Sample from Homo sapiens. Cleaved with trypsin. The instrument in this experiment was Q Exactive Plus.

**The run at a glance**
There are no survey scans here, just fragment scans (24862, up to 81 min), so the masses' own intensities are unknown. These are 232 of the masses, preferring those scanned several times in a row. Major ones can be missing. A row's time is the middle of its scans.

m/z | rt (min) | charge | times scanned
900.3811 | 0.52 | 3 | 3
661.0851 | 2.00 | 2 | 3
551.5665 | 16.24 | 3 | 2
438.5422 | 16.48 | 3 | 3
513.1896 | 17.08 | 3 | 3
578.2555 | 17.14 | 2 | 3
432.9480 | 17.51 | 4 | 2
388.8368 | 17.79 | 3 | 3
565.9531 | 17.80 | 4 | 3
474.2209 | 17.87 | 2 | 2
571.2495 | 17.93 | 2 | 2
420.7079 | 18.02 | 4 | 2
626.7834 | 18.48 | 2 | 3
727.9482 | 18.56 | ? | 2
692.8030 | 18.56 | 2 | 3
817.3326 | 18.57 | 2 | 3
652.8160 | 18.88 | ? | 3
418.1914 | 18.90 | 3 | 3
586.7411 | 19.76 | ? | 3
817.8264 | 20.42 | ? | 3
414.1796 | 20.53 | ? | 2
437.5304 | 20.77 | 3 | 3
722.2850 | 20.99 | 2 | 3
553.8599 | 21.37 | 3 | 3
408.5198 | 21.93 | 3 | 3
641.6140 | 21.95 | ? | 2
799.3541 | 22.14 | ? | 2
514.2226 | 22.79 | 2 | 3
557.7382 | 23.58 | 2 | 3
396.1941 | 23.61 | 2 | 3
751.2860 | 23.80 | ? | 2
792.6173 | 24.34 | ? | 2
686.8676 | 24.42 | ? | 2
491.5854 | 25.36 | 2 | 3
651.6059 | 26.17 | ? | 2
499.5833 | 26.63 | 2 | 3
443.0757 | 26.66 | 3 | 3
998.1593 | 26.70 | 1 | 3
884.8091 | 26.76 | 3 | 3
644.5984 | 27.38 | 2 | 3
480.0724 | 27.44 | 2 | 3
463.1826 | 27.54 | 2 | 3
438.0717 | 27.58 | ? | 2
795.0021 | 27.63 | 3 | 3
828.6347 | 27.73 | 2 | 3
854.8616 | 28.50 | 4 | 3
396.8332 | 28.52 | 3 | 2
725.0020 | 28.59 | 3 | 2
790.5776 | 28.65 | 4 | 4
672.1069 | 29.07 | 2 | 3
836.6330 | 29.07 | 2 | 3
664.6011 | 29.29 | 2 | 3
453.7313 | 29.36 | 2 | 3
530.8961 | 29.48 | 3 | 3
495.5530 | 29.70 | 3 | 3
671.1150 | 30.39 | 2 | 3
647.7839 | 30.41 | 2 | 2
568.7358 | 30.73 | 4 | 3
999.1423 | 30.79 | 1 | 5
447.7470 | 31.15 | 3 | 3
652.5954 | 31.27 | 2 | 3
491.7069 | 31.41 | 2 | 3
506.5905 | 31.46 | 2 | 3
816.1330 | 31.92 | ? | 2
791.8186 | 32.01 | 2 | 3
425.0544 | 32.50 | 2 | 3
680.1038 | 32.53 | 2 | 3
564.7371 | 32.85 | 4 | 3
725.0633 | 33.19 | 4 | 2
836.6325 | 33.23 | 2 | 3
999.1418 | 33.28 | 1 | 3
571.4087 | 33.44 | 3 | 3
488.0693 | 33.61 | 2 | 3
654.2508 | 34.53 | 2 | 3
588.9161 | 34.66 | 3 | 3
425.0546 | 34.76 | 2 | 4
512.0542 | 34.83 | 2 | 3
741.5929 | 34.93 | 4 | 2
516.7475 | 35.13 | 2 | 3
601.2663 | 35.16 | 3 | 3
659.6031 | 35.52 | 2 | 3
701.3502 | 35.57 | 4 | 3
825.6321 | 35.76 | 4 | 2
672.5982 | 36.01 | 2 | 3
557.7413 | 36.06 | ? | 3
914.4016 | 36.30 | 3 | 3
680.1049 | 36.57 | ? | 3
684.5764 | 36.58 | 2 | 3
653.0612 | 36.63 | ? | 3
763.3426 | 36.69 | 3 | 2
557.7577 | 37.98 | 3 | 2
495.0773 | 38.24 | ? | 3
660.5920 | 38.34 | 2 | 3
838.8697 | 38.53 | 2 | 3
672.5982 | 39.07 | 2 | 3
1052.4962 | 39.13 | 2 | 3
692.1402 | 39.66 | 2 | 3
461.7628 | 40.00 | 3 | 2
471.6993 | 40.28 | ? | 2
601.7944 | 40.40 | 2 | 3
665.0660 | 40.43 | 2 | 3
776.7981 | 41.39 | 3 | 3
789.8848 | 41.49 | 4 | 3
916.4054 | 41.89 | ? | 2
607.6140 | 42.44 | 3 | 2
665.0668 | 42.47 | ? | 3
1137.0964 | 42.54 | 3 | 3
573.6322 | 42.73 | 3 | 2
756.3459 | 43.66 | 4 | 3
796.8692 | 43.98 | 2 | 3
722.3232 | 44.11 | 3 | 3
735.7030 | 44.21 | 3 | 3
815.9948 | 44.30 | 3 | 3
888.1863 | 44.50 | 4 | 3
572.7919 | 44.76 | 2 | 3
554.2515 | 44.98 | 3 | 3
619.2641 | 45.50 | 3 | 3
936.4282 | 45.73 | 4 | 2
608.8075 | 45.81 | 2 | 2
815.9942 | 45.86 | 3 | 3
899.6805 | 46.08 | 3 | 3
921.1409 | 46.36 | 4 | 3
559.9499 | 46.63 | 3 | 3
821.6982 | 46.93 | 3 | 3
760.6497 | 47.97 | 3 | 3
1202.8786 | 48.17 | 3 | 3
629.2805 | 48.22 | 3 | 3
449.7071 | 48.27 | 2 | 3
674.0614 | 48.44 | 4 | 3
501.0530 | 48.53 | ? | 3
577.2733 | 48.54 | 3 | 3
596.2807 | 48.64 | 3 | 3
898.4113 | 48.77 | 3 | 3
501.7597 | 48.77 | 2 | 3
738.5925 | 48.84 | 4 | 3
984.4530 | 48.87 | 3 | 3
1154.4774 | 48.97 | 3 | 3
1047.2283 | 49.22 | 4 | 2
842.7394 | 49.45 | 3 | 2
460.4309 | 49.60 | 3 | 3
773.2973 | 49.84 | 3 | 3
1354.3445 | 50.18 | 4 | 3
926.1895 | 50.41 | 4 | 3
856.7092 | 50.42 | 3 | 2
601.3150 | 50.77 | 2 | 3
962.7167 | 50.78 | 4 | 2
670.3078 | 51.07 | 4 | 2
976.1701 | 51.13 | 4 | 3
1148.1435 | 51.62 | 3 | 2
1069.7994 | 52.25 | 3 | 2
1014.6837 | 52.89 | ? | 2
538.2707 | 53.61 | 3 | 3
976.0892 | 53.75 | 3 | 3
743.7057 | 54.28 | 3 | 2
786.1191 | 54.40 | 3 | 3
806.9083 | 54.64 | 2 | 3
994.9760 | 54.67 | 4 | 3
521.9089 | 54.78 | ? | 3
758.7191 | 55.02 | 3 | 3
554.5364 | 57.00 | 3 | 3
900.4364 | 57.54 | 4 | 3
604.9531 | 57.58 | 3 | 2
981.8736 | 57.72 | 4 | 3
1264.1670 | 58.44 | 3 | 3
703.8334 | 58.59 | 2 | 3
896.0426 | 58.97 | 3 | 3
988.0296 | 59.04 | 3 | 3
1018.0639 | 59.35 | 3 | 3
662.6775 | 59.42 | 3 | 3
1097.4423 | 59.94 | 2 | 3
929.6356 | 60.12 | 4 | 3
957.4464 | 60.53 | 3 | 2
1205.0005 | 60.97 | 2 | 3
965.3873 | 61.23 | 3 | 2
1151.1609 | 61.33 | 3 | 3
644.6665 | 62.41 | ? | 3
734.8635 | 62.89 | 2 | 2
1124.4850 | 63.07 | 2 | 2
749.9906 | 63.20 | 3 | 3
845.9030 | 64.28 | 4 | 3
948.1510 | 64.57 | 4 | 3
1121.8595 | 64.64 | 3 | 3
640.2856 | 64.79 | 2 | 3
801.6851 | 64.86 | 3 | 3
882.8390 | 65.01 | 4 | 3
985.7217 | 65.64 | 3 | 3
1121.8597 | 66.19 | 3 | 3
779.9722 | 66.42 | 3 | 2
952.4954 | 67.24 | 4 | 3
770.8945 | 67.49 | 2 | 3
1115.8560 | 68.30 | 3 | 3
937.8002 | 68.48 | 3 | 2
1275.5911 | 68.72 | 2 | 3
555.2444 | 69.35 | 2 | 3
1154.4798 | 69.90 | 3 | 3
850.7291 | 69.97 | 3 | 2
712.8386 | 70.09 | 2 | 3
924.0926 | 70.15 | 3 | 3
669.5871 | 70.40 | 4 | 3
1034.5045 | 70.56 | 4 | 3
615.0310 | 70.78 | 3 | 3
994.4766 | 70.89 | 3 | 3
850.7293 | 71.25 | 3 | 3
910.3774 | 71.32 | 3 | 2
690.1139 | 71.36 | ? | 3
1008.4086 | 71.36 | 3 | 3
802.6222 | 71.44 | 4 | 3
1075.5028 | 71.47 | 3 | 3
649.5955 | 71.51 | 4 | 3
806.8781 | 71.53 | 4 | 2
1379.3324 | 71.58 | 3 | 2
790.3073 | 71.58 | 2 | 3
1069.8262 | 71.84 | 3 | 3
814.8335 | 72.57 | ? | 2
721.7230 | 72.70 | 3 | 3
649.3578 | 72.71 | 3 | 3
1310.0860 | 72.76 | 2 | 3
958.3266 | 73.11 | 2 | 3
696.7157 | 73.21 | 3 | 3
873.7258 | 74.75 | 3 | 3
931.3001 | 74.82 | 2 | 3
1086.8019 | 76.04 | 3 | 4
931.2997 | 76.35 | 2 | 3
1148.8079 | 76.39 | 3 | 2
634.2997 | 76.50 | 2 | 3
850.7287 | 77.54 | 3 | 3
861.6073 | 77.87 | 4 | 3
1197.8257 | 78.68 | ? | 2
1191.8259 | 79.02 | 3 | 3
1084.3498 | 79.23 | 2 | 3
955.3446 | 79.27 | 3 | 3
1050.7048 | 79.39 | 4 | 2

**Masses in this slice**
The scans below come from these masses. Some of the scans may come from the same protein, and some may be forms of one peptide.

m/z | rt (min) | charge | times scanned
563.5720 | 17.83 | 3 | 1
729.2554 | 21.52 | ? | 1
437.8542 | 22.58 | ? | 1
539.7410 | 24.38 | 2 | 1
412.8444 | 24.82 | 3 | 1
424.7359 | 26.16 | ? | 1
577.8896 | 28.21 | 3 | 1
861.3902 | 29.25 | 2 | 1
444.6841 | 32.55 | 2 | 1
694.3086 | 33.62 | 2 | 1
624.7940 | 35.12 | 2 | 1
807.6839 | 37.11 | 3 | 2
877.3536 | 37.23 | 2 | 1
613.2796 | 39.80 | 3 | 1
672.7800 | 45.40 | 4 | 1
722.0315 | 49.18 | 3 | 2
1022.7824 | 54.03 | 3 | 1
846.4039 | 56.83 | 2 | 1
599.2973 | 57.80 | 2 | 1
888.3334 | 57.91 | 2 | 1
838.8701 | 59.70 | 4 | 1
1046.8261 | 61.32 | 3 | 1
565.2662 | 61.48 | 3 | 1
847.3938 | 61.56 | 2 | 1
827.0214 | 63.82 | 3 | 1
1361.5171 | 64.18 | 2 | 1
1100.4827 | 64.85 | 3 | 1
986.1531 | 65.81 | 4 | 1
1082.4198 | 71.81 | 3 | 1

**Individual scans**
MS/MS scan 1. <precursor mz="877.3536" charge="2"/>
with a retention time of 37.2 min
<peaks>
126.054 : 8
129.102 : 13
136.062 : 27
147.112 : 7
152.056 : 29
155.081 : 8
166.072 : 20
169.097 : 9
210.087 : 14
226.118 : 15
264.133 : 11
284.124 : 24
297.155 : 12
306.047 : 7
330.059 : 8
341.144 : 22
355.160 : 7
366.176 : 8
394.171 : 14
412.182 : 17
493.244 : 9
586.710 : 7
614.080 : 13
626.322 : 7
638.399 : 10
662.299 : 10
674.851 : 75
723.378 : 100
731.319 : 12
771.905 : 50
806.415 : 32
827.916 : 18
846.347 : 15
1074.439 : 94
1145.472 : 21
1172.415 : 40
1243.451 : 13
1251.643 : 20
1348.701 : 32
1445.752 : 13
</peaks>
Best hit: VAGPADAPMDS(+79.97)GAEEEK, 90%
Source protein: Histone-lysine N-methyltransferase, H3 lysine-79 specific (DOT1L, Q8TEK3)
Marked peaks:
| m/z | ion |
|---|---|
| 129.102 | y1-H2O |
| 147.112 | y1 |
| 226.118 | internal AGP |
| 284.124 | internal PAD |
| 297.155 | internal AGPA |
| 341.144 | internal GPAD |
| 355.160 | internal PADA |
| 493.244 | b6-H2O |
| 586.710 | y10^2 |
| 662.299 | y6 |
| 731.319 | y7-H3PO4 |
| 846.347 | y8-H3PO4 |
| 1074.439 | y10-H3PO4 |
| 1145.472 | y11-H3PO4 |
| 1172.415 | y10 |
| 1243.451 | y11 |

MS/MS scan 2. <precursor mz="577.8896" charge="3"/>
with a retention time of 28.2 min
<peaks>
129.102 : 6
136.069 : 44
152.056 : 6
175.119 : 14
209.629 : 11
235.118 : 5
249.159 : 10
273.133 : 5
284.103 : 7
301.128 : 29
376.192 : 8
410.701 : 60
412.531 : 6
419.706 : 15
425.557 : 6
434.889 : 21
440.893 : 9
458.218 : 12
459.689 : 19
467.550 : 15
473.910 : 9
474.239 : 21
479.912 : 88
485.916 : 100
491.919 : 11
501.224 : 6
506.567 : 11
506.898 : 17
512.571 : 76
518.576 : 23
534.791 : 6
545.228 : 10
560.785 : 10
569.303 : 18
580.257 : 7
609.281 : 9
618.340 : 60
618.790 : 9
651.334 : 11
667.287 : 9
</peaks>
Best hit: YHS(+79.97)RS(+79.97)RS(+79.97)PQAFR, 60% or anything else, 40%
Source protein: E3 ubiquitin-protein ligase RBBP6 (RBBP6, Q7Z6E9), if the peptide is right
Marked peaks:
| m/z | ion |
|---|---|
| 175.119 | y1 |
| 273.133 | a2 |
| 301.128 | b2 |
| 376.192 | y3-NH3 |
| 545.228 | p-H3PO4^3 |
| 618.340 | y5 |
| 667.287 | y10-H3PO4^2 |

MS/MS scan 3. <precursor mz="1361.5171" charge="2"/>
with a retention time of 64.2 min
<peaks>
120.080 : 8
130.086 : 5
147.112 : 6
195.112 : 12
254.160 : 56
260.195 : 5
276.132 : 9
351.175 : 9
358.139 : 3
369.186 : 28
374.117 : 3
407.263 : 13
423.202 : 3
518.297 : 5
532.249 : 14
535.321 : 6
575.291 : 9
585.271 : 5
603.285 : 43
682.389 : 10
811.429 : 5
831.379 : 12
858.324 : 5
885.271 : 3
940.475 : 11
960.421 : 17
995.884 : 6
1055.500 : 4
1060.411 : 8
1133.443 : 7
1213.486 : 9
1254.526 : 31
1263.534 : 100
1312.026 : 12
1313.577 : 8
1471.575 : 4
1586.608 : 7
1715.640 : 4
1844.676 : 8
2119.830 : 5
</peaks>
Best hit: RPDYAPMES(+79.97)S(+79.97)DEEDEEFQFIK, 99%
Source protein: Microfibrillar-associated protein 1 (MFAP1, P55081)
Marked peaks:
| m/z | ion |
|---|---|
| 120.080 | F immonium |
| 130.086 | y1-NH3 |
| 147.112 | y1 |
| 254.160 | b2 |
| 260.195 | y2 |
| 276.132 | internal FQ |
| 351.175 | b3-H2O |
| 358.139 | internal PME |
| 369.186 | b3 |
| 374.117 | internal DEE |
| 407.263 | y3 |
| 423.202 | internal FQF |
| 518.297 | y4-NH3 |
| 532.249 | b4 |
| 535.321 | y4 |
| 575.291 | a5 |
| 585.271 | b5-H2O |
| 603.285 | b5 |
| 682.389 | y5 |
| 811.429 | y6 |
| 831.379 | b7 |
| 940.475 | y7 |
| 960.421 | b8 |
| 1055.500 | y8 |
| 1313.577 | y10 |

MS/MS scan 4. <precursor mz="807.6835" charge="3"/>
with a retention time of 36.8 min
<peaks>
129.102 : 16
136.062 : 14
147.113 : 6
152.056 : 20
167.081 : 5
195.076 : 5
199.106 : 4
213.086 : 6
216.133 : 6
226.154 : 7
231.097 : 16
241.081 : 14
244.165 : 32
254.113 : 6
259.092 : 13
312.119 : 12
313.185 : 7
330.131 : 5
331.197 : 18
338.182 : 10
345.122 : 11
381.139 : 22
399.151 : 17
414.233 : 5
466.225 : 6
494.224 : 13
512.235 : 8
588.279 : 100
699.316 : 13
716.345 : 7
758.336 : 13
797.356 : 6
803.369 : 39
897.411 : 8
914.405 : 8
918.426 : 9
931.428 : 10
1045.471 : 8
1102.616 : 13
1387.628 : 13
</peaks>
Best hit: EEASLLSHS(+79.97)PGTSNQSQPC(+57.02)SPK, 95%
Source protein: mRNA (2'-O-methyladenosine-N(6)-)-methyltransferase (PCIF1, Q9H4Z3)
Marked peaks:
| m/z | ion |
|---|---|
| 129.102 | y1-H2O |
| 147.113 | y1 |
| 226.154 | y2-H2O |
| 231.097 | a2 |
| 241.081 | b2-H2O |
| 244.165 | y2 |
| 259.092 | b2 |
| 312.119 | b3-H2O |
| 313.185 | y3-H2O |
| 330.131 | b3 |
| 331.197 | y3 |
| 338.182 | internal LSH |
| 345.122 | internal PC(+57.02)S |
| 399.151 | b4-H2O |
| 512.235 | b5-H2O |
| 588.279 | y5 |
| 699.316 | y6-NH3 |
| 716.345 | y6 |
| 797.356 | y15-H3PO4^2 |
| 803.369 | y7 |
| 897.411 | y17-H3PO4^2 |
| 914.405 | y8-NH3 |
| 931.428 | y8 |
| 1045.471 | y9 |
| 1387.628 | y13 |

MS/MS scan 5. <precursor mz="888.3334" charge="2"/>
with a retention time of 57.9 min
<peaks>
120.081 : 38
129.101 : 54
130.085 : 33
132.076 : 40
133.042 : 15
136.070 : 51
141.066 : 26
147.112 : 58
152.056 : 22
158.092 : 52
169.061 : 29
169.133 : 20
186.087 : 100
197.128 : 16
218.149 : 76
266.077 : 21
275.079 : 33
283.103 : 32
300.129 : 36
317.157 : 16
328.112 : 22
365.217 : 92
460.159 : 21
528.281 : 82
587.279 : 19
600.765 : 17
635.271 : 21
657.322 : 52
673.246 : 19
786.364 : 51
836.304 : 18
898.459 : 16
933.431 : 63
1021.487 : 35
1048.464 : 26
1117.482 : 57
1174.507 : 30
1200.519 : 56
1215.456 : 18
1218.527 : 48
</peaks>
Best hit: NANC(+57.02)TS(+79.97)DFEEYFAK, 99%
Source protein: Zinc finger E-box-binding homeobox 2 (ZEB2, O60315)
Marked peaks:
| m/z | ion |
|---|---|
| 120.081 | F immonium |
| 129.101 | y1-H2O |
| 130.085 | y1-NH3 |
| 133.042 | C(cam) immonium |
| 147.112 | y1 |
| 158.092 | a2 |
| 169.061 | b2-NH3 |
| 186.087 | b2 |
| 218.149 | y2 |
| 275.079 | internal NC(+57.02) |
| 283.103 | b3-NH3 |
| 300.129 | b3 |
| 365.217 | y3 |
| 460.159 | b4 |
| 528.281 | y4 |
| 657.322 | y5 |
| 786.364 | y6 |
| 933.431 | y7 |
| 1048.464 | y8 |
| 1117.482 | y9-H3PO4 |
| 1215.456 | y9 |
| 1218.527 | y10-H3PO4 |

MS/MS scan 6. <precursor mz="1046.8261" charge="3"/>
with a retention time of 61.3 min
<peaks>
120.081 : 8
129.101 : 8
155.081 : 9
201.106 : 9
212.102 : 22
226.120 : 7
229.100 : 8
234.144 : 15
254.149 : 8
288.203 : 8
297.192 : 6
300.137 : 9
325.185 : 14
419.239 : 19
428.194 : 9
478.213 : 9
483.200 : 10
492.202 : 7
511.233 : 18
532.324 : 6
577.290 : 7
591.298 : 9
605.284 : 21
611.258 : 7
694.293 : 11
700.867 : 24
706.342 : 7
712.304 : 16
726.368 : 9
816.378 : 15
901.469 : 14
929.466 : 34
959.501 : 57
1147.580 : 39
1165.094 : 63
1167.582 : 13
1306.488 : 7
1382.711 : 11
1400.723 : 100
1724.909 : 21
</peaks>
Best hit: NS(+79.97)PMAQTPPC(+57.02)HLPNIPGVTSPGTLIEDSK, 85% or anything else, 15%
Source protein: Eukaryotic translation initiation factor 4E-binding protein 2 (EIF4EBP2, Q13542)
Marked peaks:
| m/z | ion |
|---|---|
| 129.101 | y1-H2O |
| 155.081 | internal PG |
| 201.106 | internal PM-CO |
| 212.102 | internal PN |
| 229.100 | internal PM |
| 234.144 | y2 |
| 254.149 | internal PGV |
| 300.137 | internal PMA |
| 325.185 | internal LPN |
| 428.194 | internal PMAQ |
| 478.213 | y4 |
| 483.200 | b5-H3PO4 |
| 492.202 | internal PPC(+57.02)H |
| 591.298 | y5 |
| 605.284 | internal PPC(+57.02)HL |
| 611.258 | b6-H3PO4 |
| 700.867 | y14^2 |
| 712.304 | b7-H3PO4 |
| 959.501 | y9 |
| 1147.580 | y11 |
| 1165.094 | y22^2 |
| 1382.711 | y14-H2O |
| 1400.723 | y14 |
| 1724.909 | y17 |

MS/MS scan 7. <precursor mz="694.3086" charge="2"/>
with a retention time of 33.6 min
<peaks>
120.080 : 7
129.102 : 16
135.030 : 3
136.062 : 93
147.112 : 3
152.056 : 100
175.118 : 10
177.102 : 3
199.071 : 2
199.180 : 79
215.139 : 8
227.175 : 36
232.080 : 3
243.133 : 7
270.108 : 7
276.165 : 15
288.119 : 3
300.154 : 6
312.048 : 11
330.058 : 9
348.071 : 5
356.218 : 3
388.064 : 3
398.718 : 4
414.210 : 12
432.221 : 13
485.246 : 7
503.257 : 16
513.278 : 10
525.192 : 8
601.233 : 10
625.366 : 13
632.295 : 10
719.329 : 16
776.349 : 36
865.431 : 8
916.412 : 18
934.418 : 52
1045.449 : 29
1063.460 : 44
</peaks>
Best hit: LLEGTGSEASS(+79.97)TR, 75% or LLEGTGSEAS(+79.97)STR, 20%
Source protein: Leukotriene B4 receptor 1 (LTB4R, Q15722)
Marked peaks (best match):
| m/z | ion |
|---|---|
| 175.118 | y1 |
| 199.180 | a2 |
| 215.139 | internal LE-CO |
| 227.175 | b2 |
| 243.133 | internal LE |
| 270.108 | internal EGT-H2O |
| 276.165 | y2 |
| 288.119 | internal EGT |
| 300.154 | internal LEG |
| 356.218 | b3 |
| 432.221 | y4-H3PO4 |
| 503.257 | y5-H3PO4 |
| 601.233 | y5 |
| 632.295 | y6-H3PO4 |
| 719.329 | y7-H3PO4 |
| 776.349 | y8-H3PO4 |
| 934.418 | y10-H3PO4 |
| 1063.460 | y11-H3PO4 |

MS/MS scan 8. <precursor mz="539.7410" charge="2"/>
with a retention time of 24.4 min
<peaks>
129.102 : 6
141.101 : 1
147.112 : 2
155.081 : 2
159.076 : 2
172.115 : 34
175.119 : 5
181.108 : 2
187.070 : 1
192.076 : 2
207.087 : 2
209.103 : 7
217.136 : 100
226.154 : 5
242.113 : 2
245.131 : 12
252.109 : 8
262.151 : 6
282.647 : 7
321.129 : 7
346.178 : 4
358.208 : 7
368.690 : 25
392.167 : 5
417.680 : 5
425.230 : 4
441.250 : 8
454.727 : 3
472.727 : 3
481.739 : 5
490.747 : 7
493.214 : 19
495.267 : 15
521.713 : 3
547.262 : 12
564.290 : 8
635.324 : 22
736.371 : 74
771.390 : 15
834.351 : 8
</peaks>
Best hit: MITAS(+79.97)HNPK, 99%
Source protein: Phosphopentomutase (PGM2, Q96G03)
Marked peaks:
| m/z | ion |
|---|---|
| 129.102 | y1-H2O |
| 147.112 | y1 |
| 217.136 | a2 |
| 226.154 | y2-H2O |
| 245.131 | b2 |
| 252.109 | internal HN |
| 282.647 | y5-H3PO4^2 |
| 346.178 | b3 |
| 358.208 | y3 |
| 368.690 | y7-H3PO4^2 |
| 417.680 | y7^2 |
| 425.230 | y8-H3PO4^2 |
| 490.747 | p-H3PO4^2 |
| 495.267 | y4 |
| 564.290 | y5-H3PO4 |
| 635.324 | y6-H3PO4 |
| 736.371 | y7-H3PO4 |
| 834.351 | y7 |

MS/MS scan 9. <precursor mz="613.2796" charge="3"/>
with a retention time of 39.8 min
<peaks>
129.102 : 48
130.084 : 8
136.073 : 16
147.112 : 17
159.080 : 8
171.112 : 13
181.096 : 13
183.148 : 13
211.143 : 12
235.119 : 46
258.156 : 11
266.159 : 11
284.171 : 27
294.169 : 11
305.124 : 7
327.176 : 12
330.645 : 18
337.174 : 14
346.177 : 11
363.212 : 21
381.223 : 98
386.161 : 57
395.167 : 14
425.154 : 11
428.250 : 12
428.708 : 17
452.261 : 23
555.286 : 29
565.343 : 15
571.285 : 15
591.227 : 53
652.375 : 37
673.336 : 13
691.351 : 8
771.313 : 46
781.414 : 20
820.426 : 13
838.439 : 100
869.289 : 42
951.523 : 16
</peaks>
Best hit: TRS(+79.97)PS(+79.97)PTLGESLAPHK, 98%
Source protein: Pleckstrin homology-like domain family B member 1 (PHLDB1, Q86UU1)
Marked peaks:
| m/z | ion |
|---|---|
| 129.102 | y1-H2O |
| 147.112 | y1 |
| 171.112 | internal LG |
| 235.119 | internal PH |
| 258.156 | b2 |
| 266.159 | y2-H2O |
| 284.171 | y2 |
| 327.176 | b3-H3PO4 |
| 363.212 | y3-H2O |
| 381.223 | y3 |
| 395.167 | b7-H3PO4^2 |
| 425.154 | b3 |
| 452.261 | y4 |
| 565.343 | y5 |
| 591.227 | b5-H3PO4 |
| 652.375 | y6 |
| 781.414 | y7 |
| 820.426 | y8-H2O |
| 838.439 | y8 |
| 869.289 | b7-H2O |
| 951.523 | y9 |

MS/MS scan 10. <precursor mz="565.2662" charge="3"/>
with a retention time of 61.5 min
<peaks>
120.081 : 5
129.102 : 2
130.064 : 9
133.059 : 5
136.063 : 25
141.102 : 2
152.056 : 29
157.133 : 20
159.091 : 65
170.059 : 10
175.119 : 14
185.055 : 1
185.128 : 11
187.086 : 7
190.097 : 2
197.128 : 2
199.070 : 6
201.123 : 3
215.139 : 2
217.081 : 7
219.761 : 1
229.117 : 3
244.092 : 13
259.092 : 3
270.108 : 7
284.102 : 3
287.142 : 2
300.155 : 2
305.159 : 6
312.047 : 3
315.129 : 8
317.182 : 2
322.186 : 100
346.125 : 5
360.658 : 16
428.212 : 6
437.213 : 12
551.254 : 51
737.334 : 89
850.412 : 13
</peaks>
Best hit: ALDQASEEIWNDFR, 99%
Source protein: Methionine aminopeptidase 2 (METAP2, P50579)
Marked peaks:
| m/z | ion |
|---|---|
| 120.081 | F immonium |
| 157.133 | a2 |
| 159.091 | W immonium |
| 175.119 | y1 |
| 185.128 | b2 |
| 199.070 | internal SE-H2O |
| 201.123 | internal LD-CO |
| 217.081 | internal SE |
| 229.117 | internal LD |
| 244.092 | internal DQ |
| 259.092 | internal EE |
| 300.155 | b3 |
| 305.159 | y2-NH3 |
| 315.129 | internal DQA |
| 322.186 | y2 |
| 346.125 | internal SEE |
| 360.658 | y5-NH3^2 |
| 428.212 | b4 |
| 437.213 | y3 |
| 551.254 | y4 |
| 737.334 | y5 |
| 850.412 | y6 |

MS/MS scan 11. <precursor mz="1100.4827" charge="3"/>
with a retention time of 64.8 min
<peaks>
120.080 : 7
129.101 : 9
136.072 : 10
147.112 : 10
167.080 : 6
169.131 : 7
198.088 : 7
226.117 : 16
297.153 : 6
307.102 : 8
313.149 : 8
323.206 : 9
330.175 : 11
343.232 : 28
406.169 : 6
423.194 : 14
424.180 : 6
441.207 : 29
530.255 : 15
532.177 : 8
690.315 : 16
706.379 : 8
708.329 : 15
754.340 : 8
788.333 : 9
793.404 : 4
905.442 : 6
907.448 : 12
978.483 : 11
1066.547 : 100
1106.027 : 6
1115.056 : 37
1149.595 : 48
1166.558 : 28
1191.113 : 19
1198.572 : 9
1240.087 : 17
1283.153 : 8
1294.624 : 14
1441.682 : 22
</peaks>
Best hit: GSVS(+79.97)QPST(+79.97)PS(+79.97)PPKPTGIFQTSANSSFEPVK, 50% or GS(+79.97)VSQPST(+79.97)PS(+79.97)PPKPTGIFQTSANSSFEPVK, 40%
Source protein: Protein transport protein Sec16A (SEC16A, O15027)
Marked peaks (best match):
| m/z | ion |
|---|---|
| 120.080 | F immonium |
| 129.101 | y1-H2O |
| 147.112 | y1 |
| 226.117 | b3-H2O |
| 313.149 | b4-H3PO4 |
| 323.206 | internal PPK |
| 343.232 | y3 |
| 441.207 | b5-H3PO4 |
| 706.379 | y6 |
| 793.404 | y7 |
| 905.442 | y17^2 |
| 907.448 | y8 |
| 978.483 | y9 |
| 1066.547 | y20^2 |
| 1149.595 | y22-H3PO4^2 |
| 1166.558 | y11 |
| 1198.572 | y22^2 |
| 1240.087 | y23-H3PO4^2 |
| 1294.624 | y12 |
| 1441.682 | y13 |

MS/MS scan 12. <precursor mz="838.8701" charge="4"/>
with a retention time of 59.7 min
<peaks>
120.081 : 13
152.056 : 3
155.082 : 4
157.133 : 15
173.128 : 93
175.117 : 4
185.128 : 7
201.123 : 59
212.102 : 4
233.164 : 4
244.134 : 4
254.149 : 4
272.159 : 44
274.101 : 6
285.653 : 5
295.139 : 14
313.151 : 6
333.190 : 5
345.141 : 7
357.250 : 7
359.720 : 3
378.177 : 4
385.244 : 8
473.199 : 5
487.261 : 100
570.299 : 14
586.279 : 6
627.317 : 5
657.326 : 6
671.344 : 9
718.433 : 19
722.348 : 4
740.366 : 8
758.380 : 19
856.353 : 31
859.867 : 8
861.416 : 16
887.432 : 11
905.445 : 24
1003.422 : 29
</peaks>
Best hit: TVAISDAAQLPHDYC(+57.02)TT(+79.97)PGGTLFSTT(+79.97)PGGTR, 45% or TVAIS(+79.97)DAAQLPHDYC(+57.02)TTPGGTLFSTT(+79.97)PGGTR, 15% or TVAISDAAQLPHDYC(+57.02)T(+79.97)TPGGTLFSTT(+79.97)PGGTR, 15% or TVAISDAAQLPHDY(+79.97)C(+57.02)TTPGGTLFSTT(+79.97)PGGTR, 5% or anything else, 20%
Source protein: Eukaryotic translation initiation factor 4E-binding protein 2 (EIF4EBP2, Q13542)
Marked peaks (best match):
| m/z | ion |
|---|---|
| 120.081 | F immonium |
| 155.082 | internal PG |
| 157.133 | internal AI-CO |
| 173.128 | a2 |
| 175.117 | y1 |
| 185.128 | internal AI |
| 201.123 | b2 |
| 212.102 | internal PGG |
| 244.134 | y5^2 |
| 254.149 | b3-H2O |
| 272.159 | b3 |
| 274.101 | internal SDA |
| 285.653 | y6-H3PO4^2 |
| 313.151 | internal PGGT |
| 333.190 | y3 |
| 345.141 | internal SDAA |
| 357.250 | a4 |
| 385.244 | b4 |
| 487.261 | y5 |
| 570.299 | y6-H3PO4 |
| 671.344 | y7-H3PO4 |
| 758.380 | y8-H3PO4 |
| 856.353 | y8 |
| 905.445 | y9-H3PO4 |
| 1003.422 | y9 |

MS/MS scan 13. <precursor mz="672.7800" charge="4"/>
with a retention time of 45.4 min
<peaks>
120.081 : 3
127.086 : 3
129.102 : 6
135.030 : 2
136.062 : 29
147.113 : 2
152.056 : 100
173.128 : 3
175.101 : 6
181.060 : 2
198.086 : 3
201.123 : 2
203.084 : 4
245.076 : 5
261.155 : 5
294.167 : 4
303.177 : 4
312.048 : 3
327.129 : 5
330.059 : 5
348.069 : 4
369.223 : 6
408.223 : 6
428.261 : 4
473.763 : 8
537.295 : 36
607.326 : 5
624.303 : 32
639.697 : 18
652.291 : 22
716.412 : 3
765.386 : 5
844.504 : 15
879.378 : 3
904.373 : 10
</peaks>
Best hit: S(+79.97)QEEPKDTFEHDPSESIDEFNK, 70% or SQEEPKDTFEHDPS(+79.97)ESIDEFNK, 10% or SQEEPKDTFEHDPSES(+79.97)IDEFNK, 5% or anything else, 15%
Source protein: Bcl-2-associated transcription factor 1 (BCLAF1, Q9NYF8)
Marked peaks (best match):
| m/z | ion |
|---|---|
| 120.081 | F immonium |
| 129.102 | y1-H2O |
| 147.113 | y1 |
| 198.086 | b2-H3PO4 |
| 261.155 | y2 |
| 327.129 | b3-H3PO4 |
| 408.223 | y3 |
| 652.291 | y5 |

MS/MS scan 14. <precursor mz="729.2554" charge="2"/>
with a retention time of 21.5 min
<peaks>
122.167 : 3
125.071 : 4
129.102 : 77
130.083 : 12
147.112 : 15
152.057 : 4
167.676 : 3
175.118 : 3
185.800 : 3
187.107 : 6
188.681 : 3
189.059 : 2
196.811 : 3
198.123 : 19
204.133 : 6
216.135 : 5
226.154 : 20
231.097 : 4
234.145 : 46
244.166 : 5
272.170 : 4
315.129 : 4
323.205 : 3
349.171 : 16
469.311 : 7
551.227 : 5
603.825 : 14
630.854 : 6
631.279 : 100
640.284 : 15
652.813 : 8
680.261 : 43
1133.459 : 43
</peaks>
Best hit: KS(+79.97)LS(+79.97)DSESDDSK, 45% or KS(+79.97)LSDS(+79.97)ESDDSK, 40% or KSLS(+79.97)DS(+79.97)ESDDSK, 10%
Source protein: Chromobox protein homolog 3 (CBX3, Q13185)
Marked peaks (best match):
| m/z | ion |
|---|---|
| 129.102 | y1-H2O |
| 147.112 | y1 |
| 198.123 | b2-H3PO4 |
| 216.135 | y2-H2O |
| 234.145 | y2 |
| 349.171 | y3 |
| 551.227 | y5 |
| 680.261 | y6 |

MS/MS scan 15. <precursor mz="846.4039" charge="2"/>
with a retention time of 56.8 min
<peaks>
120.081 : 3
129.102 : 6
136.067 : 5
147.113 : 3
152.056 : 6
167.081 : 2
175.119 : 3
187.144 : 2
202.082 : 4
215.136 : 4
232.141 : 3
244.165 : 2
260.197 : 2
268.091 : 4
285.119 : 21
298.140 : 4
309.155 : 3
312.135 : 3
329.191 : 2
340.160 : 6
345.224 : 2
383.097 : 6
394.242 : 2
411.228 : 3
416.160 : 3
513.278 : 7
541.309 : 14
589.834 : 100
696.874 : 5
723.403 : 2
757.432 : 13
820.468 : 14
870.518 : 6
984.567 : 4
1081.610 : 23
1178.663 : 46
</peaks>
Best hit: SNT(+79.97)MPPNLGNAGLLGR, 98%
Source protein: SH3KBP1-binding protein 1 (SHKBP1, Q8TBC3)
Marked peaks:
| m/z | ion |
|---|---|
| 175.119 | y1 |
| 202.082 | b2 |
| 232.141 | y2 |
| 285.119 | b3-H3PO4 |
| 309.155 | internal PPN |
| 345.224 | y3 |
| 383.097 | b3 |
| 416.160 | b4-H3PO4 |
| 541.309 | y11^2 |
| 589.834 | y12^2 |
| 696.874 | y14-H3PO4^2 |
| 757.432 | y8 |
| 870.518 | y9 |
| 984.567 | y10 |
| 1081.610 | y11 |
| 1178.663 | y12 |

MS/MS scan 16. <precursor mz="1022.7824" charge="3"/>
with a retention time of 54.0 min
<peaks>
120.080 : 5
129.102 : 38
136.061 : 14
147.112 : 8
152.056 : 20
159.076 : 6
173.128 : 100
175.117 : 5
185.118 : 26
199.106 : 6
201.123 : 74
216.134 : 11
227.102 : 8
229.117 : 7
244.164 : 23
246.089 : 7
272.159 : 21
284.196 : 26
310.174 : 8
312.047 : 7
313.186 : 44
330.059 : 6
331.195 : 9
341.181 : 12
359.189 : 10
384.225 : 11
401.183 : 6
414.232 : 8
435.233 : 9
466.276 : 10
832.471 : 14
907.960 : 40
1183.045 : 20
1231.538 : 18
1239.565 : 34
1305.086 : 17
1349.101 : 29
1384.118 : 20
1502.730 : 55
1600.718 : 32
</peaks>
Best hit: SLASMNSDC(+57.02)STPSKPTSESFDLELAS(+79.97)PK, 80% or SLASMNSDC(+57.02)STPSKPTSES(+79.97)FDLELASPK, 5% or anything else, 15%
Source protein: Dedicator of cytokinesis protein 2 (DOCK2, Q92608)
Marked peaks (best match):
| m/z | ion |
|---|---|
| 120.080 | F immonium |
| 129.102 | y1-H2O |
| 147.112 | y1 |
| 159.076 | internal AS |
| 173.128 | a2 |
| 199.106 | internal TP |
| 201.123 | b2 |
| 216.134 | internal SK |
| 229.117 | internal DL |
| 244.164 | y2 |
| 246.089 | internal MN |
| 272.159 | b3 |
| 313.186 | y3-H3PO4 |
| 331.195 | a4 |
| 341.181 | b4-H2O |
| 359.189 | b4 |
| 384.225 | y4-H3PO4 |
| 414.232 | internal TPSK |
| 907.960 | y17-H3PO4^2 |
| 1183.045 | y22-H3PO4^2 |
| 1349.101 | y25-H3PO4^2 |
| 1502.730 | y14-H3PO4 |
| 1600.718 | y14 |

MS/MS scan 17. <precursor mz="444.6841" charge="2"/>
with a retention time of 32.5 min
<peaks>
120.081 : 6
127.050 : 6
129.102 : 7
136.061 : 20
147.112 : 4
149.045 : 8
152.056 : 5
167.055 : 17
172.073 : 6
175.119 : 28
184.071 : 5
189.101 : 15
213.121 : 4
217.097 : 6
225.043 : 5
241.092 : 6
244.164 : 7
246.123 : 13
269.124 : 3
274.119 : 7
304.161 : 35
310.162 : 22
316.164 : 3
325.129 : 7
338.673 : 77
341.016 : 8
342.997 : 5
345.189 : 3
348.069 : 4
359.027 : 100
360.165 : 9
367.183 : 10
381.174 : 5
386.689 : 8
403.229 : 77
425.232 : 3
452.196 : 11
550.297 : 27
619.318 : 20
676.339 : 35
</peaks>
Best hit: GGGS(+79.97)FVER, 99%
Source protein: SH3KBP1-binding protein 1 (SHKBP1, Q8TBC3)
Marked peaks:
| m/z | ion |
|---|---|
| 120.081 | F immonium |
| 172.073 | b3 |
| 175.119 | y1 |
| 241.092 | b4-H3PO4 |
| 304.161 | y2 |
| 310.162 | y5-H3PO4^2 |
| 338.673 | y6-H3PO4^2 |
| 367.183 | y7-H3PO4^2 |
| 403.229 | y3 |
| 550.297 | y4 |
| 619.318 | y5-H3PO4 |
| 676.339 | y6-H3PO4 |

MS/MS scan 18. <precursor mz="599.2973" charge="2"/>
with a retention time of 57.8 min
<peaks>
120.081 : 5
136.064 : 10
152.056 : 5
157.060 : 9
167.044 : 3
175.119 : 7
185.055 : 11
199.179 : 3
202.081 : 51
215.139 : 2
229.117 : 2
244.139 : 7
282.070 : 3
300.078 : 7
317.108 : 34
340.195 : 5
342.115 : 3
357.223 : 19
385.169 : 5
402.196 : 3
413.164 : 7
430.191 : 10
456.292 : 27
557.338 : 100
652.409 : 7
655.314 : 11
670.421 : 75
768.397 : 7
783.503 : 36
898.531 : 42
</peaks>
Best hit: NSDLLTVLS(+79.97)R, 99%
Source protein: Protein furry homolog (FRY, Q5TBA9)
Marked peaks:
| m/z | ion |
|---|---|
| 175.119 | y1 |
| 185.055 | b2-NH3 |
| 202.081 | b2 |
| 215.139 | internal LT |
| 229.117 | internal DL |
| 244.139 | y2-H3PO4 |
| 300.078 | b3-NH3 |
| 317.108 | b3 |
| 342.115 | y2 |
| 357.223 | y3-H3PO4 |
| 402.196 | a4 |
| 413.164 | b4-NH3 |
| 430.191 | b4 |
| 456.292 | y4-H3PO4 |
| 557.338 | y5-H3PO4 |
| 655.314 | y5 |
| 670.421 | y6-H3PO4 |
| 768.397 | y6 |
| 783.503 | y7-H3PO4 |
| 898.531 | y8-H3PO4 |

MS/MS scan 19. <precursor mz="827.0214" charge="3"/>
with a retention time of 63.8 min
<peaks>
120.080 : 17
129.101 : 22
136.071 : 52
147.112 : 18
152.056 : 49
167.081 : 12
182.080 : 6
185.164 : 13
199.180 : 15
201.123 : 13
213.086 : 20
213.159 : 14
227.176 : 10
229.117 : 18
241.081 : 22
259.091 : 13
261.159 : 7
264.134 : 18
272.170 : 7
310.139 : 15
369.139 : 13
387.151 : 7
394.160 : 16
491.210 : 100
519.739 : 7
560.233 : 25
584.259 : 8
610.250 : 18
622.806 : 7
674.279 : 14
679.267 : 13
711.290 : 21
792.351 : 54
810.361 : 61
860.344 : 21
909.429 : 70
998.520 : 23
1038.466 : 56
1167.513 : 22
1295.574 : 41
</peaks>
Best hit: DIDHETVVEEQIIGENS(+79.97)PPDY, 99%
Source protein: Transcriptional repressor protein YY1 (YY1, P25490)
Marked peaks:
| m/z | ion |
|---|---|
| 182.080 | y1 |
| 199.180 | internal II-CO |
| 201.123 | a2 |
| 213.086 | internal PD |
| 227.176 | internal II |
| 229.117 | b2 |
| 241.081 | internal EE-H2O |
| 259.091 | internal EE |
| 310.139 | internal PPD |
| 369.139 | internal EEQ-H2O |
| 387.151 | internal EEQ |
| 394.160 | y3 |
| 491.210 | y4 |
| 519.739 | b9^2 |
| 560.233 | y5-H3PO4 |
| 584.259 | b10^2 |
| 610.250 | b5 |
| 674.279 | y6-H3PO4 |
| 711.290 | b6 |
| 792.351 | b7-H2O |
| 810.361 | b7 |
| 860.344 | y8-H3PO4 |
| 909.429 | b8 |
| 1038.466 | b9 |
| 1167.513 | b10 |
| 1295.574 | b11 |

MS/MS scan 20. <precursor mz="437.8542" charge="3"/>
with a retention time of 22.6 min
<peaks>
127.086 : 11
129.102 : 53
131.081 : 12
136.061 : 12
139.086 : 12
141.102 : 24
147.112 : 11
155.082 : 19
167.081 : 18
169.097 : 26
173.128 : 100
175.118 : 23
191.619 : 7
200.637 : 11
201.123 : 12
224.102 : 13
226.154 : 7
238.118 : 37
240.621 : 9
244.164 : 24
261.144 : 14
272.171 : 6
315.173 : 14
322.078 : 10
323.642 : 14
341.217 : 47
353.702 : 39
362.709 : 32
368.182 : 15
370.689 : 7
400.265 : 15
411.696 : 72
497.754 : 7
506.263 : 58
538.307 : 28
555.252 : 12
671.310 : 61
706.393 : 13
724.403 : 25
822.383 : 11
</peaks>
Best hit: GPS(+79.97)PAPASS(+79.97)PKR, 60% or GPS(+79.97)PAPAS(+79.97)SPKR, 30%
Source protein: Splicing factor, arginine/serine-rich 19 (SCAF1, Q9H7N4)
Marked peaks (best match):
| m/z | ion |
|---|---|
| 127.086 | a2 |
| 155.082 | b2 |
| 175.118 | y1 |
| 200.637 | y3^2 |
| 224.102 | b3-H3PO4 |
| 322.078 | b3 |
| 362.709 | y7-H3PO4^2 |
| 400.265 | y3 |
| 411.696 | y7^2 |
| 724.403 | y7-H3PO4 |
| 822.383 | y7 |

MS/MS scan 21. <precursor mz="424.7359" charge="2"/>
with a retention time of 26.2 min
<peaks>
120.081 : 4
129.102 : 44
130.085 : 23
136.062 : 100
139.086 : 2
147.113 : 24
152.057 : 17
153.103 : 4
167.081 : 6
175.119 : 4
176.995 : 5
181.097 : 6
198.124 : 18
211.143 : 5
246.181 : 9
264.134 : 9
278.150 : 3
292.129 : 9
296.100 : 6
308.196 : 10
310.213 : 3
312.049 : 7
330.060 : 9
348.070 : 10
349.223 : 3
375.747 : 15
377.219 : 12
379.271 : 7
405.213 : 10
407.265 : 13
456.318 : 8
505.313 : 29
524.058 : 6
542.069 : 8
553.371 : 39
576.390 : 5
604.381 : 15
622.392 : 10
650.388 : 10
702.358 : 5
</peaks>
Best hit: KS(+79.97)PPLVK, 99%
Source protein: C-myc promoter-binding protein (DENND4A, Q7Z401)
Marked peaks:
| m/z | ion |
|---|---|
| 129.102 | y1-H2O |
| 130.085 | y1-NH3 |
| 147.113 | y1 |
| 198.124 | b2-H3PO4 |
| 246.181 | y2 |
| 296.100 | b2 |
| 308.196 | internal PPL |
| 310.213 | internal PLV |
| 375.747 | p-H3PO4^2 |
| 407.265 | internal PPLV |
| 456.318 | y4 |
| 505.313 | b5-H3PO4 |
| 553.371 | y5 |
| 604.381 | b6-H3PO4 |
| 622.392 | y6-H3PO4 |
| 702.358 | b6 |

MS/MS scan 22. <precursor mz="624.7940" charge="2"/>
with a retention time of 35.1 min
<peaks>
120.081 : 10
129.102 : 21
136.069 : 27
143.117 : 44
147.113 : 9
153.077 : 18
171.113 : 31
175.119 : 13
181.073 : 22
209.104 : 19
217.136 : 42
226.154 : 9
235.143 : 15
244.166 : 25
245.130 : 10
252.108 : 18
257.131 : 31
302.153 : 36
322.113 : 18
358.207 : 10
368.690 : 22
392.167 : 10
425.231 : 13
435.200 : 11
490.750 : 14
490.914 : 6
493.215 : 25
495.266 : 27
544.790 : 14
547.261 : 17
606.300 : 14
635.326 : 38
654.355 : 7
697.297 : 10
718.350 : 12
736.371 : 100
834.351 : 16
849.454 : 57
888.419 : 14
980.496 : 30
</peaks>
Compared with scan 8, the neutral mass is about 170.11 Da heavier. The peaks in common include scan 8's y1, y3, y4 and y7.
Best hit: GIMITAS(+79.97)HNPK, 90% or GIMIT(+79.97)ASHNPK, 10%
Source protein: Phosphopentomutase (PGM2, Q96G03)
Marked peaks (best match):
| m/z | ion |
|---|---|
| 129.102 | y1-H2O |
| 143.117 | a2 |
| 147.113 | y1 |
| 171.113 | b2 |
| 217.136 | internal IM-CO |
| 226.154 | y2-H2O |
| 244.166 | y2 |
| 245.130 | internal IM |
| 252.108 | internal HN |
| 302.153 | b3 |
| 358.207 | y3 |
| 368.690 | y7-H3PO4^2 |
| 425.231 | y8-H3PO4^2 |
| 490.750 | y9-H3PO4^2 |
| 495.266 | y4 |
| 635.326 | y6-H3PO4 |
| 736.371 | y7-H3PO4 |
| 834.351 | y7 |
| 849.454 | y8-H3PO4 |
| 980.496 | y9-H3PO4 |

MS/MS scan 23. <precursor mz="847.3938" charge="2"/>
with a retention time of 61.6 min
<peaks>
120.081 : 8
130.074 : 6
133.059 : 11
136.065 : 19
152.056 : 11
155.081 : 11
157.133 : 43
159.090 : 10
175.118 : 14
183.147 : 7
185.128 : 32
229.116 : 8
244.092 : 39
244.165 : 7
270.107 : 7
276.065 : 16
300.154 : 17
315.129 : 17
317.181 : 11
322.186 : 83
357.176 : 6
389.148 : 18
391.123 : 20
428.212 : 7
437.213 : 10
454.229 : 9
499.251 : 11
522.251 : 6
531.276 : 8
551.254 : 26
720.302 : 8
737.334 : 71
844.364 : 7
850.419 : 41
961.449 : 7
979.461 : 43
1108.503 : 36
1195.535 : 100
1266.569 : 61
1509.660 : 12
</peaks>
The same neutral mass as scan 10, in a different charge state and at about the same time. The peaks in common include that scan's b3, b4, y1, y2, y3, y4, y5 and y6.
Best hit: ALDQASEEIWNDFR, 99%
Source protein: Methionine aminopeptidase 2 (METAP2, P50579)
Marked peaks:
| m/z | ion |
|---|---|
| 120.081 | F immonium |
| 157.133 | a2 |
| 159.090 | W immonium |
| 175.118 | y1 |
| 185.128 | b2 |
| 229.116 | internal LD |
| 244.092 | internal DQ |
| 300.154 | b3 |
| 315.129 | internal DQA |
| 322.186 | y2 |
| 357.176 | internal LDQ |
| 428.212 | b4 |
| 437.213 | y3 |
| 499.251 | b5 |
| 551.254 | y4 |
| 720.302 | y5-NH3 |
| 737.334 | y5 |
| 844.364 | b8 |
| 850.419 | y6 |
| 961.449 | y7-H2O |
| 979.461 | y7 |
| 1108.503 | y8 |
| 1195.535 | y9 |
| 1266.569 | y10 |
| 1509.660 | y12 |

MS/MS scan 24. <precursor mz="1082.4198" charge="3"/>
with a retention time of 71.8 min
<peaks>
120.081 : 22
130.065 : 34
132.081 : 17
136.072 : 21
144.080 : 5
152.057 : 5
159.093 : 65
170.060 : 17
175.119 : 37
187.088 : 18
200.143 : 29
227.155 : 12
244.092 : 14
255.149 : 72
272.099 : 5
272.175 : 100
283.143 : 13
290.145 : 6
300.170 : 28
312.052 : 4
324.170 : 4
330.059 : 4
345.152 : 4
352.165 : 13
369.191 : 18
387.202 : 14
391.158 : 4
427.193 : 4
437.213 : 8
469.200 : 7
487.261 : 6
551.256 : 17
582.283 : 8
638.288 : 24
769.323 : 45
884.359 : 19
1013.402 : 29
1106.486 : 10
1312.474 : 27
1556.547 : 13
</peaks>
Best hit: WLSVDFNNWKDWEDDS(+79.97)DEDMSNFDR, 99%
Source protein: Prostaglandin E synthase 3 (PTGES3, Q15185)
Marked peaks:
| m/z | ion |
|---|---|
| 120.081 | F immonium |
| 159.093 | W immonium |
| 175.119 | y1 |
| 272.175 | a2 |
| 290.145 | y2 |
| 300.170 | b2 |
| 369.191 | b3-H2O |
| 387.202 | b3 |
| 437.213 | y3 |
| 551.256 | y4 |
| 638.288 | y5 |
| 769.323 | y6 |
| 884.359 | y7 |
| 1013.402 | y8 |
| 1312.474 | y11-H3PO4 |
| 1556.547 | y13-H3PO4 |

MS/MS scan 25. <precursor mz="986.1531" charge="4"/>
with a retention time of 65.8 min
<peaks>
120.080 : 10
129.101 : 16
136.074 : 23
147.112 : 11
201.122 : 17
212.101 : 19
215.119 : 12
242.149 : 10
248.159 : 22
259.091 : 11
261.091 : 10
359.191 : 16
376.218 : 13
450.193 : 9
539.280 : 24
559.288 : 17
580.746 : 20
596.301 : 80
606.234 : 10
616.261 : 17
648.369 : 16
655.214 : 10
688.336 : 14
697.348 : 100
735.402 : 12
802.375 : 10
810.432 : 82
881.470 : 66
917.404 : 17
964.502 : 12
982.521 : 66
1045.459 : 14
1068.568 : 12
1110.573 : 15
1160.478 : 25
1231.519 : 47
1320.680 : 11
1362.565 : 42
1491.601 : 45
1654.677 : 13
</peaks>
Best hit: KGELMENDQDAMEYS(+79.97)S(+79.97)EEEEVDLQTALTGYQTK, 55% or KGELMENDQDAMEY(+79.97)SS(+79.97)EEEEVDLQTALTGYQTK, 25% or KGELMENDQDAMEY(+79.97)S(+79.97)SEEEEVDLQTALTGYQTK, 20%
Source protein: Probable ATP-dependent RNA helicase DDX46 (DDX46, Q7L014)
Marked peaks (best match):
| m/z | ion |
|---|---|
| 129.101 | y1-H2O |
| 136.074 | Y immonium |
| 147.112 | y1 |
| 242.149 | internal LQ |
| 248.159 | y2 |
| 259.091 | internal EE |
| 261.091 | internal ME |
| 359.191 | y3-NH3 |
| 376.218 | y3 |
| 539.280 | y4 |
| 559.288 | b5 |
| 580.746 | b10^2 |
| 596.301 | y5 |
| 616.261 | b11^2 |
| 688.336 | b6 |
| 697.348 | y6 |
| 802.375 | b7 |
| 810.432 | y7 |
| 881.470 | y8 |
| 917.404 | b8 |
| 964.502 | y9-H2O |
| 982.521 | y9 |
| 1045.459 | b9 |
| 1110.573 | y10 |
| 1160.478 | b10 |
| 1231.519 | b11 |
| 1320.680 | y12-H2O |
| 1362.565 | b12 |
| 1491.601 | b13 |
| 1654.677 | b14 |

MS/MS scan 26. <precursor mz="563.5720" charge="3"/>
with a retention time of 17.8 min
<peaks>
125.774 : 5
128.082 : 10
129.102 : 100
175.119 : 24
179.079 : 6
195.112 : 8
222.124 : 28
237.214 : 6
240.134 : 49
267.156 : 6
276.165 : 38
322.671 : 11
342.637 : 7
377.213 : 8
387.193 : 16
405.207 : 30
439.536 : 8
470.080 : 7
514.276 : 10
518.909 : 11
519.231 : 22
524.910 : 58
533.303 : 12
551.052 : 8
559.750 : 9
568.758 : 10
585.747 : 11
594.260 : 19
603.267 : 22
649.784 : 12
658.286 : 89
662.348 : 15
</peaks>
Best hit: EKQSS(+79.97)EEEEKETR, 65% or EKQS(+79.97)SEEEEKETR, 35%
Source protein: Zinc transporter SLC39A7 (SLC39A7, Q92504)
Marked peaks (best match):
| m/z | ion |
|---|---|
| 175.119 | y1 |
| 240.134 | b2-H2O |
| 267.156 | y4^2 |
| 276.165 | y2 |
| 322.671 | y5-H2O^2 |
| 387.193 | y3-H2O |
| 405.207 | y3 |
| 533.303 | y4 |
| 559.750 | y9-H3PO4^2 |
| 603.267 | y10-H3PO4^2 |
| 658.286 | b11-H3PO4^2 |
| 662.348 | y5 |

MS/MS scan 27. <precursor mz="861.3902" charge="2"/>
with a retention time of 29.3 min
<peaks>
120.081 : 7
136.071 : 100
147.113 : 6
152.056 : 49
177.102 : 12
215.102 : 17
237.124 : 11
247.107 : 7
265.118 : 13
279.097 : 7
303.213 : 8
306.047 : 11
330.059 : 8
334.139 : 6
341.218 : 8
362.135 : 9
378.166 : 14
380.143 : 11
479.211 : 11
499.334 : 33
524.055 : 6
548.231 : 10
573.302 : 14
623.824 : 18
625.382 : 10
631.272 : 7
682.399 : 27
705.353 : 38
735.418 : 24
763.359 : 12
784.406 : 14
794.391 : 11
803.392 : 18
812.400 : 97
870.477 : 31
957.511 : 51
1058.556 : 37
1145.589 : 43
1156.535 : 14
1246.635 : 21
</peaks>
Best hit: VDYTSTSSTGGS(+79.97)PVRK, 98%
Source protein: E3 ubiquitin-protein ligase RBBP6 (RBBP6, Q7Z6E9)
Marked peaks:
| m/z | ion |
|---|---|
| 147.113 | y1 |
| 215.102 | b2 |
| 237.124 | internal YT-CO |
| 247.107 | internal YT-H2O |
| 265.118 | internal YT |
| 279.097 | internal DY |
| 303.213 | y2 |
| 362.135 | internal DYT-H2O |
| 378.166 | b3 |
| 380.143 | internal DYT |
| 479.211 | b4 |
| 499.334 | y4 |
| 548.231 | b5-H2O |
| 573.302 | y12-H3PO4^2 |
| 623.824 | y13-H3PO4^2 |
| 625.382 | y6-H3PO4 |
| 682.399 | y7-H3PO4 |
| 812.400 | p-H3PO4^2 |
| 870.477 | y9-H3PO4 |
| 957.511 | y10-H3PO4 |
| 1058.556 | y11-H3PO4 |
| 1145.589 | y12-H3PO4 |
| 1156.535 | y11 |
| 1246.635 | y13-H3PO4 |

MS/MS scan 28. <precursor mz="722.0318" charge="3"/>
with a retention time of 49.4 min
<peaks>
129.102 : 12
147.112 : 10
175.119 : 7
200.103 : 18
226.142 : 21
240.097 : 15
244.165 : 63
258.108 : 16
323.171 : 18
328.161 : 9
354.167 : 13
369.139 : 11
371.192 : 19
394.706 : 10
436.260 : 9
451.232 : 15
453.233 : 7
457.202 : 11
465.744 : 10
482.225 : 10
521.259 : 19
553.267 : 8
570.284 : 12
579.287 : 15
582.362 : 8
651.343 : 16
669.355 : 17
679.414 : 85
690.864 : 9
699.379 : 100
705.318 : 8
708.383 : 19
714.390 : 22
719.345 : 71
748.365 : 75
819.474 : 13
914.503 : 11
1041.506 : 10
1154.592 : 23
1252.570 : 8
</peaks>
Best hit: AQQELVPPQQQAS(+79.97)PPQLPK, 99%
Source protein: Protein transport protein Sec16A (SEC16A, O15027)
Marked peaks:
| m/z | ion |
|---|---|
| 129.102 | y1-H2O |
| 147.112 | y1 |
| 200.103 | b2 |
| 240.097 | internal QE-H2O |
| 244.165 | y2 |
| 258.108 | internal QE |
| 323.171 | internal PPQ |
| 328.161 | b3 |
| 371.192 | internal QEL |
| 451.232 | internal PPQQ |
| 457.202 | b4 |
| 553.267 | b5-NH3 |
| 570.284 | b5 |
| 579.287 | internal PPQQQ |
| 582.362 | y5 |
| 651.343 | b6-H2O |
| 669.355 | b6 |
| 679.414 | y6 |
| 699.379 | y13-H3PO4^2 |
| 748.365 | y13^2 |
| 819.474 | y8-H3PO4 |

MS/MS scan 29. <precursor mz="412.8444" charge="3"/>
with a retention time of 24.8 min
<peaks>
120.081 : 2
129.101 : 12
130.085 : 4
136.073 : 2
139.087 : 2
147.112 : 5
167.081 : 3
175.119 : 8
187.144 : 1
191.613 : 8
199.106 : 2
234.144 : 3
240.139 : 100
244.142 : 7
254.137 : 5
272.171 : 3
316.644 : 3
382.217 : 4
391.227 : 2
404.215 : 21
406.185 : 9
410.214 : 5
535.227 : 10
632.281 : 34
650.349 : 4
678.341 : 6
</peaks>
Best hit: RSPS(+79.97)PPEAC(+57.02)R, 90% or RS(+79.97)PSPPEAC(+57.02)R, 5%
Source protein: Interferon regulatory factor 8 (IRF8, Q02556)
Marked peaks (best match):
| m/z | ion |
|---|---|
| 175.119 | y1 |
| 244.142 | b2 |
| 254.137 | b5-H3PO4^2 |
| 316.644 | y5^2 |
| 406.185 | y3 |
| 410.214 | b4-H3PO4 |
| 535.227 | y4 |
| 632.281 | y5 |

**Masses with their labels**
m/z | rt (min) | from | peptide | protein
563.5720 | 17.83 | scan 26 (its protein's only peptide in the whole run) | EKQSS(+79.97)EEEEKETR (site uncertain) | SLC39A7 (rests on one peptide)
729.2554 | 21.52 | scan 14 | KS(+79.97)LS(+79.97)DSESDDSK (site uncertain) | CBX3
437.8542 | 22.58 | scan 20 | GPS(+79.97)PAPASS(+79.97)PKR (site uncertain) | SCAF1
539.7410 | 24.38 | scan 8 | MITAS(+79.97)HNPK | PGM2
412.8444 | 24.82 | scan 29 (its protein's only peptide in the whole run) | RSPS(+79.97)PPEAC(+57.02)R (site uncertain) | IRF8 (rests on one peptide)
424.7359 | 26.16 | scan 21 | KS(+79.97)PPLVK | DENND4A
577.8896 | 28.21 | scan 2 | YHS(+79.97)RS(+79.97)RS(+79.97)PQAFR (uncertain) | RBBP6, if the peptide is right
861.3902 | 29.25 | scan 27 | VDYTSTSSTGGS(+79.97)PVRK | RBBP6
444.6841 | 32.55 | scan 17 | GGGS(+79.97)FVER | SHKBP1
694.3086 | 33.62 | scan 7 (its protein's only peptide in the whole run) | LLEGTGSEASS(+79.97)TR (site uncertain) | LTB4R (rests on one peptide)
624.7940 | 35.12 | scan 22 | GIMITAS(+79.97)HNPK (site uncertain) | PGM2
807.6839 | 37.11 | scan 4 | EEASLLSHS(+79.97)PGTSNQSQPC(+57.02)SPK | PCIF1
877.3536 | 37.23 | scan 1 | VAGPADAPMDS(+79.97)GAEEEK | DOT1L
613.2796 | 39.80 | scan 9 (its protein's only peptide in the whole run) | TRS(+79.97)PS(+79.97)PTLGESLAPHK | PHLDB1 (rests on one peptide)
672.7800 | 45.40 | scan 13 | S(+79.97)QEEPKDTFEHDPSESIDEFNK (site uncertain) | BCLAF1
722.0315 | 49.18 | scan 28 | AQQELVPPQQQAS(+79.97)PPQLPK | SEC16A
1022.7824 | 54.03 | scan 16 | SLASMNSDC(+57.02)STPSKPTSESFDLELAS(+79.97)PK (site uncertain) | DOCK2
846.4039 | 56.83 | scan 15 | SNT(+79.97)MPPNLGNAGLLGR | SHKBP1
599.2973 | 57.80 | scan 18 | NSDLLTVLS(+79.97)R | FRY
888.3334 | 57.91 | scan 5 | NANC(+57.02)TS(+79.97)DFEEYFAK | ZEB2
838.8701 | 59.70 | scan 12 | TVAISDAAQLPHDYC(+57.02)TT(+79.97)PGGTLFSTT(+79.97)PGGTR (site uncertain) | EIF4EBP2
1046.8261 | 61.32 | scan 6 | NS(+79.97)PMAQTPPC(+57.02)HLPNIPGVTSPGTLIEDSK | EIF4EBP2
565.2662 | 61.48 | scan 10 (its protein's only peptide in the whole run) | ALDQASEEIWNDFR | METAP2 (rests on one peptide)
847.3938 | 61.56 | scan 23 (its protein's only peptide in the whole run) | ALDQASEEIWNDFR | METAP2 (rests on one peptide)
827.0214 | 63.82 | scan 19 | DIDHETVVEEQIIGENS(+79.97)PPDY | YY1
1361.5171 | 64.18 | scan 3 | RPDYAPMES(+79.97)S(+79.97)DEEDEEFQFIK | MFAP1
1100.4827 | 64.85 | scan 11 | GSVS(+79.97)QPST(+79.97)PS(+79.97)PPKPTGIFQTSANSSFEPVK (site uncertain) | SEC16A
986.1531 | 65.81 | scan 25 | KGELMENDQDAMEYS(+79.97)S(+79.97)EEEEVDLQTALTGYQTK (site uncertain) | DDX46
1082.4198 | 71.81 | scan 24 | WLSVDFNNWKDWEDDS(+79.97)DEDMSNFDR | PTGES3

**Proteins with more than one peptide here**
- Scans 6 and 12: 2 peptides of Eukaryotic translation initiation factor 4E-binding protein 2 (EIF4EBP2, Q13542). These scans cover residues 21-51 and 64-92 of its 120 residues.
- Scans 8 and 22: 2 peptides of Phosphopentomutase (PGM2, Q96G03). These scans cover residues 159-169 of its 612 residues.
- Scans 11 and 28: 2 peptides of Protein transport protein Sec16A (SEC16A, O15027). These scans cover residues 586-615 and 1057-1075 of its 2357 residues.
- Scans 15 and 17: 2 peptides of SH3KBP1-binding protein 1 (SHKBP1, Q8TBC3). These scans cover residues 161-176 and 659-666 of its 707 residues.